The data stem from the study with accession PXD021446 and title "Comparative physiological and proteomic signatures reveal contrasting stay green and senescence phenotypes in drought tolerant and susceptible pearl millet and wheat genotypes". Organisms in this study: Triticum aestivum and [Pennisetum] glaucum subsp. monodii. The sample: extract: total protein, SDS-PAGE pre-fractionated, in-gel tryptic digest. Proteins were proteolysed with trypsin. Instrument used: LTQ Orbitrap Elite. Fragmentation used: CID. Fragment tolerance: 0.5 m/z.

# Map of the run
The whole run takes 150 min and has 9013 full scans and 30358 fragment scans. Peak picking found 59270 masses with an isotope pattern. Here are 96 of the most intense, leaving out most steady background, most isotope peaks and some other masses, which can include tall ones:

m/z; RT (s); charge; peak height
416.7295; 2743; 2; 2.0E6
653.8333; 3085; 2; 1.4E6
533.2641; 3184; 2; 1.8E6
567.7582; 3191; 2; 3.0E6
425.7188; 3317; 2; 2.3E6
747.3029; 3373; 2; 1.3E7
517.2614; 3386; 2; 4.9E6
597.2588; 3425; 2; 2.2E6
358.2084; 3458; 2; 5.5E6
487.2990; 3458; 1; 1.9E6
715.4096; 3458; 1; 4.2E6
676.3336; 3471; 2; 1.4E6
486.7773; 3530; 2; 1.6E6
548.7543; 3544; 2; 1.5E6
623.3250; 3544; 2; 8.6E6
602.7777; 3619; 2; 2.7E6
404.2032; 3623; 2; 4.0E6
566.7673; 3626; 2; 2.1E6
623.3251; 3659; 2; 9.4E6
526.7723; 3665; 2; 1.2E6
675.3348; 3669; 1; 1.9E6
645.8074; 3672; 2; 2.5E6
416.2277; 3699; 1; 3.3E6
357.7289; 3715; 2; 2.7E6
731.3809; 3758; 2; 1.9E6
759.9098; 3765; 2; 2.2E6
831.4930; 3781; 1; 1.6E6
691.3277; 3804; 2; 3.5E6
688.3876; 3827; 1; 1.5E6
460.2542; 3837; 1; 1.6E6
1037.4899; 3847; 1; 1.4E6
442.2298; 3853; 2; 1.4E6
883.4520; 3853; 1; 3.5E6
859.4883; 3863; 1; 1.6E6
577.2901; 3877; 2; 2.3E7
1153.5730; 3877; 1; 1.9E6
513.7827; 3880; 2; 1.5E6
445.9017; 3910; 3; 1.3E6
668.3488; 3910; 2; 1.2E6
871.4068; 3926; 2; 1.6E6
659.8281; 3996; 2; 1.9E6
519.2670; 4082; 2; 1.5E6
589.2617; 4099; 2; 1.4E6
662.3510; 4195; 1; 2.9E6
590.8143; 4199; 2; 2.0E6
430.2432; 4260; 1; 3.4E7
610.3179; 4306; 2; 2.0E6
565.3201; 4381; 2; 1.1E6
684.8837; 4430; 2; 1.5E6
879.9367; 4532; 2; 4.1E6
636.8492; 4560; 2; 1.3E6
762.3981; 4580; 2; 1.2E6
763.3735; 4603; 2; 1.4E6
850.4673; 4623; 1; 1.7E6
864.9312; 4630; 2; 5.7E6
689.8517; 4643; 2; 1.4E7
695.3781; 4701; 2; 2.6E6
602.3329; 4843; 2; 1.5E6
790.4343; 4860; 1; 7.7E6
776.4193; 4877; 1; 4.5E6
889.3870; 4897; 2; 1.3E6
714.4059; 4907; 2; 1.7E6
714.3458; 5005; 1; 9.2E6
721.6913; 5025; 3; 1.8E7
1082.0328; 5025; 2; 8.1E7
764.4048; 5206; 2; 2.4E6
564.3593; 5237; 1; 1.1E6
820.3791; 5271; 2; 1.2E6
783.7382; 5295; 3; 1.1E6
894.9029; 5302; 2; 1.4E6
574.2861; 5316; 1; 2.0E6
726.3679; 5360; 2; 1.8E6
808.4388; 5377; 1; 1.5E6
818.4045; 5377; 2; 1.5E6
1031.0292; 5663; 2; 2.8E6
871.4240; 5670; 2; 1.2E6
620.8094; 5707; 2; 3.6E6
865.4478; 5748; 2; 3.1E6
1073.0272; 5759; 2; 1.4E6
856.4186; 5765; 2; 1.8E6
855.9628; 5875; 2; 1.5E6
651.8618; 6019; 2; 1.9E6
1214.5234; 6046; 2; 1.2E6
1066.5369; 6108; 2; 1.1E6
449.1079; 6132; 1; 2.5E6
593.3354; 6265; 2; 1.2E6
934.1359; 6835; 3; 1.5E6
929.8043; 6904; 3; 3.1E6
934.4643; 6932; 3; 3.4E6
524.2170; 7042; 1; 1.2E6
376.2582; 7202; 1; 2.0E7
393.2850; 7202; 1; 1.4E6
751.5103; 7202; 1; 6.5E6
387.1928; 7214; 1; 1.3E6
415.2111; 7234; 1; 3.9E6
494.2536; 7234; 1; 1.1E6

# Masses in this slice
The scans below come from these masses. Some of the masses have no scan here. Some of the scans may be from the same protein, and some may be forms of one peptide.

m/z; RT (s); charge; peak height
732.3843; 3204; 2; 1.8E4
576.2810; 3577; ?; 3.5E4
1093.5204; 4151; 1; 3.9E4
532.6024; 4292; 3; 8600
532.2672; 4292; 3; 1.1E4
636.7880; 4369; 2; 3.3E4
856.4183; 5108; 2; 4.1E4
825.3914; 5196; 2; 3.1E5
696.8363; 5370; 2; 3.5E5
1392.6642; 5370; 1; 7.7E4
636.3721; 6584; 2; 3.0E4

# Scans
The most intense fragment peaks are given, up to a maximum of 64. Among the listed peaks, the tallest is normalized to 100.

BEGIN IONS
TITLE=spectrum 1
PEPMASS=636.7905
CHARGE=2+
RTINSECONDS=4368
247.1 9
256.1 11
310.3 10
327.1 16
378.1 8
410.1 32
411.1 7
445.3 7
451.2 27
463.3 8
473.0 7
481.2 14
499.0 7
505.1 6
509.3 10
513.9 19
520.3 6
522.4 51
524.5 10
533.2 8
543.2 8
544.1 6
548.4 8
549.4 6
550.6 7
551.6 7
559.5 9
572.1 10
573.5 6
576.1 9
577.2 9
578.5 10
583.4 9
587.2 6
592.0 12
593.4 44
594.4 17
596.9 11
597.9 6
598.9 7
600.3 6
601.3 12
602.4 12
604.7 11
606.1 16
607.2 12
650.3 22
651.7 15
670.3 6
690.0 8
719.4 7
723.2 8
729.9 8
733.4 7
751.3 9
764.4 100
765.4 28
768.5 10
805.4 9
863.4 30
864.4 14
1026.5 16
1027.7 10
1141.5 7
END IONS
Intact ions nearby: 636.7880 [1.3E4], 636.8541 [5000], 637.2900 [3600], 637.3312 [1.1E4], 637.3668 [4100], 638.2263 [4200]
Candidate peptides:
- MDYVNQAFER	99%
Peak assignments:
y3	451.2
y4	522.4
y5	650.3
y6	764.4
y7	863.4
y8	1026.5
y8++	513.9
y9	1141.5
b2	247.1
b3	410.1
b4	509.3
b6	751.3
b6-H2O	733.4
a4	481.2
b3 iso1	411.1
y6 iso1	765.4
y7 iso1	864.4
y8 iso1	1027.7

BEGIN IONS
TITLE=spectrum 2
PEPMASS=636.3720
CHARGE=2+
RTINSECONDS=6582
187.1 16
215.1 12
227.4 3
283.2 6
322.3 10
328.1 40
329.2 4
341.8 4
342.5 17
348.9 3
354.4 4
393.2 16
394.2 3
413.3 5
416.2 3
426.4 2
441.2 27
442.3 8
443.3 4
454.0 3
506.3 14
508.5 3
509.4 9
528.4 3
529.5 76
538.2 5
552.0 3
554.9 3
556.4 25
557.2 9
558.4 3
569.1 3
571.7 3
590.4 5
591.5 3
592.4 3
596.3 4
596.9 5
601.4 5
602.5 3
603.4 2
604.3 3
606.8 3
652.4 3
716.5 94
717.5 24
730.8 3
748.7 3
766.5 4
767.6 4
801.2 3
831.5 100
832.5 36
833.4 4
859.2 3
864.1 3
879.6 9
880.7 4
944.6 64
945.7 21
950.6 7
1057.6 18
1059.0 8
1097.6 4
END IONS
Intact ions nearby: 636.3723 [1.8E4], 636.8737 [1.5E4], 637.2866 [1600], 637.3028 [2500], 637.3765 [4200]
Candidate peptides:
- DVILDPLLAFR	99%
Peak assignments:
y2	322.3
y3	393.2
y4	506.3
y6	716.5
y7	831.5
y8	944.6
y9	1057.6
y9++	529.5
b2	215.1
b3	328.1
b4	441.2
b5	556.4
b7	766.5
b8	879.6
b9	950.6
b10	1097.6
b5-H2O	538.2
a2	187.1
a4	413.3
a5	528.4
y3 iso1	394.2
b4 iso1	442.3
b5 iso1	557.2
y6 iso1	717.5
y7 iso1	832.5
b8 iso1	880.7
y8 iso1	945.7

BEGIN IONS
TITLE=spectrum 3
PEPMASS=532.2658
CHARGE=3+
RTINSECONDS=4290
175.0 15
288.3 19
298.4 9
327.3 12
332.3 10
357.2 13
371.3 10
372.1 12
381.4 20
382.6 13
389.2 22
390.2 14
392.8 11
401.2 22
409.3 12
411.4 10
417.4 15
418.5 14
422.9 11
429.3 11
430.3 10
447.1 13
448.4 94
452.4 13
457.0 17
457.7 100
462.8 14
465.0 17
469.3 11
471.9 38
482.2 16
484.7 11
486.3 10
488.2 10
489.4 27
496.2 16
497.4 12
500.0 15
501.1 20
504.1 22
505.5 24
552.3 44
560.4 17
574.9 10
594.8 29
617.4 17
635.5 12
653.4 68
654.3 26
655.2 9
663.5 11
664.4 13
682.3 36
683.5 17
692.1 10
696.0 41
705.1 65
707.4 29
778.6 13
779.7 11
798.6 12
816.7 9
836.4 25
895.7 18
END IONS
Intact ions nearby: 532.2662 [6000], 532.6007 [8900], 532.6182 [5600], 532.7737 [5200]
Candidate peptides:
- DATGHLSPYTYTLR	99%
Peak assignments:
y1	175.0
y2	288.3
y3	389.2
y4	552.3
y5	653.4
y7++	457.7
y8++	501.1
y12++	705.1
b5	482.2
b6++	298.4
b7	682.3
b9++	471.9
y3-H2O	371.3
y7-H2O++	448.4
y12-H2O++	696.0
y5 iso1	654.3
b7 iso1	683.5

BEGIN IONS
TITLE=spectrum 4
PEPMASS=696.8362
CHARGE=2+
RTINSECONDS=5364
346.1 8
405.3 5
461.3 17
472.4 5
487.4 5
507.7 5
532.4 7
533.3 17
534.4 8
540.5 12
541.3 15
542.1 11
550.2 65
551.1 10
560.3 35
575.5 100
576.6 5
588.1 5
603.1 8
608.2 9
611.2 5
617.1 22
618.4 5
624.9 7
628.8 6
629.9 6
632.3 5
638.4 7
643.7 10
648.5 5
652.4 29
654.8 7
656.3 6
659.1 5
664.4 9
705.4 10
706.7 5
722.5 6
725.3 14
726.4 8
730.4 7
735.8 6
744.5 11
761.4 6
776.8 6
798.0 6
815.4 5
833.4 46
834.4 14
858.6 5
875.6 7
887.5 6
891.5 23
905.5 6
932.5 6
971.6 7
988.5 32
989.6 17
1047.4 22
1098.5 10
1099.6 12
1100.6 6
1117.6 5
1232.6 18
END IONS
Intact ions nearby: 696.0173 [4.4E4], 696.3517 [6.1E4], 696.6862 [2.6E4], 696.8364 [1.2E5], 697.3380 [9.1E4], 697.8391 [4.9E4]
Candidate peptides:
- FVVDVGGSNIEDAA	99%
Peak assignments:
y4	405.3
y6	632.3
y9	833.4
y10	932.5
y11	1047.4
b3	346.1
b4	461.3
b5	560.3
b8	761.4
b9	875.6
b10	988.5
b11	1117.6
b12	1232.6
y9-H2O	815.4
b7-H2O	656.3
b10-NH3	971.6
b11-H2O	1099.6
a5	532.4
y9 iso1	834.4
b10 iso1	989.6

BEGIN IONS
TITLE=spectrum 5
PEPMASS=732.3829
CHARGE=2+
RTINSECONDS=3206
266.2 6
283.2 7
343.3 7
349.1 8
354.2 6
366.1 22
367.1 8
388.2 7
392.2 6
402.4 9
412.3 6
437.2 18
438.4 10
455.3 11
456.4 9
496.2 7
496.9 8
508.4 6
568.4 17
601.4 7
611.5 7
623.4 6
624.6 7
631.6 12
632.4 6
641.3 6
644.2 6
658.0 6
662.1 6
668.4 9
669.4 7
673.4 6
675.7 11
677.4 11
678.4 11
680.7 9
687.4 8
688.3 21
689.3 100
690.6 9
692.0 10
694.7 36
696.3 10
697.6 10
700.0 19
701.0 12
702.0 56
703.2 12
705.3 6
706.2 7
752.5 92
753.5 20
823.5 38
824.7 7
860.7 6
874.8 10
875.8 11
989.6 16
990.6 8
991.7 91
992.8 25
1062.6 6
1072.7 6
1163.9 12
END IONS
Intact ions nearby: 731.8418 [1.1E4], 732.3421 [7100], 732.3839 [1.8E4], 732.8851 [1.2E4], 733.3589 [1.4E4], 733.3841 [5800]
Candidate peptides:
- EK[Carbamyl]TAPAAPSPQPAR	80%
- [Carbamyl]-EKTAPAAPSPQPAR	10%
Positional isomers that this scan does not fully resolve.
Peak assignments (best match):
y3	343.3
y5	568.4
y7	752.5
y8	823.5
y8++	412.3
y10	991.7
y11	1062.6
b3	402.4
b2-H2O	283.2
b4-H2O	455.3
b6-H2O	623.4
y7 iso1	753.5
y8 iso1	824.7
y10 iso1	992.8

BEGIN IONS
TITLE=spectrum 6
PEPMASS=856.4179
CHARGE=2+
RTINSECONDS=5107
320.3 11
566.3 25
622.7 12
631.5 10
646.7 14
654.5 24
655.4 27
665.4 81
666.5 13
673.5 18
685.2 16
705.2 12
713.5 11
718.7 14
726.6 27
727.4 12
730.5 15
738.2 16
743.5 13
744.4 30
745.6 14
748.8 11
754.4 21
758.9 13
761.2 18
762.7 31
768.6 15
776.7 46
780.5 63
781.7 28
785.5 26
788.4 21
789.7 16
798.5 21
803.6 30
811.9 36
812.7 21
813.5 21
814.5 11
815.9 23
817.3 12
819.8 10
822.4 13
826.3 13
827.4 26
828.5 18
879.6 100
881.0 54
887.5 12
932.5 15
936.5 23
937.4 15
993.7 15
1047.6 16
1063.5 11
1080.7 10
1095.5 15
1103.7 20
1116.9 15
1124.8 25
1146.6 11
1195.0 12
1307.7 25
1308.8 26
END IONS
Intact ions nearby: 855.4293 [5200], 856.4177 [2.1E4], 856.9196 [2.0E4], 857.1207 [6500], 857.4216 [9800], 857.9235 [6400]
Relative to scan 4, the neutral mass is about 319.16 Da heavier. Recurring here: scan 4's y10 and y11. Moved by the same mass: scan 4's b3 to 665.4 (b5 here), b4 to 780.5 (b6 here), b5 to 879.6 (b7 here), b8 to 1080.7 (b10 here), b10 to 1307.7 (b12 here).
Candidate peptides:
- YRFVVDVGGSNIEDAA	99%
Peak assignments:
y10	932.5
y11	1047.6
y12	1146.6
b2	320.3
b4	566.3
b5	665.4
b6	780.5
b7	879.6
b8	936.5
b9	993.7
b10	1080.7
b12	1307.7
b15++	811.9
b10-NH3	1063.5
y8 or b14++	776.7
b5 iso1	666.5
b6 iso1	781.7
b8 iso1	937.4
b12 iso1	1308.8

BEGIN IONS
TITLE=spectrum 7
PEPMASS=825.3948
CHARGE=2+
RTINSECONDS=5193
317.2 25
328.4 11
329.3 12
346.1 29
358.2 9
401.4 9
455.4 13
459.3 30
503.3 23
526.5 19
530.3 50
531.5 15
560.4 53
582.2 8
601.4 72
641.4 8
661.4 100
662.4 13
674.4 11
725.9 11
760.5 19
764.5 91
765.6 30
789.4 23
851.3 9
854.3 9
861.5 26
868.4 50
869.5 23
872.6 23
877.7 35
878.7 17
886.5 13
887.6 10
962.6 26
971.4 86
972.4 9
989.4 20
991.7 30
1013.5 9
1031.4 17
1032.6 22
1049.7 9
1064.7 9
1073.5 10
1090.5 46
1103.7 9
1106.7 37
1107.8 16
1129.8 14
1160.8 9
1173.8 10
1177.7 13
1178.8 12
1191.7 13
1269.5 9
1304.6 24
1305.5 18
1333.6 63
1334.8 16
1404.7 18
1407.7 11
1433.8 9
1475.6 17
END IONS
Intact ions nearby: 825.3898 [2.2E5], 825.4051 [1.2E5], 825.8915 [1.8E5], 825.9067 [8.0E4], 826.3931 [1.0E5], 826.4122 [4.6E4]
Candidate peptides:
- [Acetyl]-GSVDASETTVTGWAAR	95%
Peak assignments:
y3	317.2
y4	503.3
y5	560.4
y6	661.4
y7	760.5
y8	861.5
y9	962.6
b8	789.4
b10	989.4
b11	1090.5
b13	1333.6
b14	1404.7
b15	1475.6
b10-H2O	971.4
y6 iso1	662.4
b10-H2O iso1	972.4

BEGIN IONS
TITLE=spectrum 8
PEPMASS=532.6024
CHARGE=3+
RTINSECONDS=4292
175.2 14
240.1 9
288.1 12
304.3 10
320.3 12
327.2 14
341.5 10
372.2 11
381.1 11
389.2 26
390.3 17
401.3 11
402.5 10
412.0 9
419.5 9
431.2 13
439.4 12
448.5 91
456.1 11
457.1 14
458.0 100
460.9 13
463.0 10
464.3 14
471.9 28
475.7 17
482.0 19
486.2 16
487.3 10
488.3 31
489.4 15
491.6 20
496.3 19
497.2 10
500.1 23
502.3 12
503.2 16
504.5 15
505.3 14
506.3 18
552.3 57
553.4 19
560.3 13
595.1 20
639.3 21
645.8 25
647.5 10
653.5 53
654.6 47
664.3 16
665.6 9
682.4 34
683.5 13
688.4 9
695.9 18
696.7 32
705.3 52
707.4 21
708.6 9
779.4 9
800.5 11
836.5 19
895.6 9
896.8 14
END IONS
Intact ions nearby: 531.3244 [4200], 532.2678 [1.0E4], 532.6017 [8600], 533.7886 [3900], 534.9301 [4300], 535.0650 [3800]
Candidate peptides:
- DATGHLSPYTYTLR selected as M+1	99%
Peak assignments:
y1	175.2
y3	389.2
y4	552.3
y5	653.5
y12++	705.3
b7	682.4
b8	779.4
b9++	471.9
b3 or y2	288.1
b4-H2O or y5++	327.2
y4 iso1	553.4
b7 iso1	683.5

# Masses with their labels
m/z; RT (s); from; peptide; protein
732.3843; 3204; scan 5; EK[Carbamyl]TAPAAPSPQPAR (site uncertain); Dihydrolipoamide acetyltransferase component of pyruvate dehydrogenase complex (A0A9R1MLB4)
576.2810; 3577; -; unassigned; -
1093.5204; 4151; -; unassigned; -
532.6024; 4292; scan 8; DATGHLSPYTYTLR selected as M+1; cinnamyl-alcohol dehydrogenase (A0A3B6NPP6)
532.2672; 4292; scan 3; DATGHLSPYTYTLR; cinnamyl-alcohol dehydrogenase (A0A3B6NPP6)
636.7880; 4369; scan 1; MDYVNQAFER; cinnamyl-alcohol dehydrogenase (A0A3B6NPP6)
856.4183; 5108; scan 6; YRFVVDVGGSNIEDAA; cinnamyl-alcohol dehydrogenase (A0A3B6NPP6)
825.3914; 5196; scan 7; [Acetyl]-GSVDASETTVTGWAAR; cinnamyl-alcohol dehydrogenase (A0A3B6NPP6)
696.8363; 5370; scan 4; FVVDVGGSNIEDAA; cinnamyl-alcohol dehydrogenase (A0A3B6NPP6)
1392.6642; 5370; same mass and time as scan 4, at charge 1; FVVDVGGSNIEDAA; cinnamyl-alcohol dehydrogenase (A0A3B6NPP6)
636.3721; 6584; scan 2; DVILDPLLAFR; Dihydrolipoamide acetyltransferase component of pyruvate dehydrogenase complex (A0A9R1MLB4)

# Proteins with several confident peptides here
- Scans 1, 3, 4, 6, 7 and 8: 5 peptides of cinnamyl-alcohol dehydrogenase (LOC123127221, A0A3B6NPP6, Triticum aestivum). These scans cover residues 2-31, 328-337 and 345-360 of its 360 residues.
- Scans 2 and 5: 2 peptides of Dihydrolipoamide acetyltransferase component of pyruvate dehydrogenase complex (CFC21_109480, A0A9R1MLB4, Triticum aestivum). These scans cover residues 265-278 and 325-335 of its 524 residues.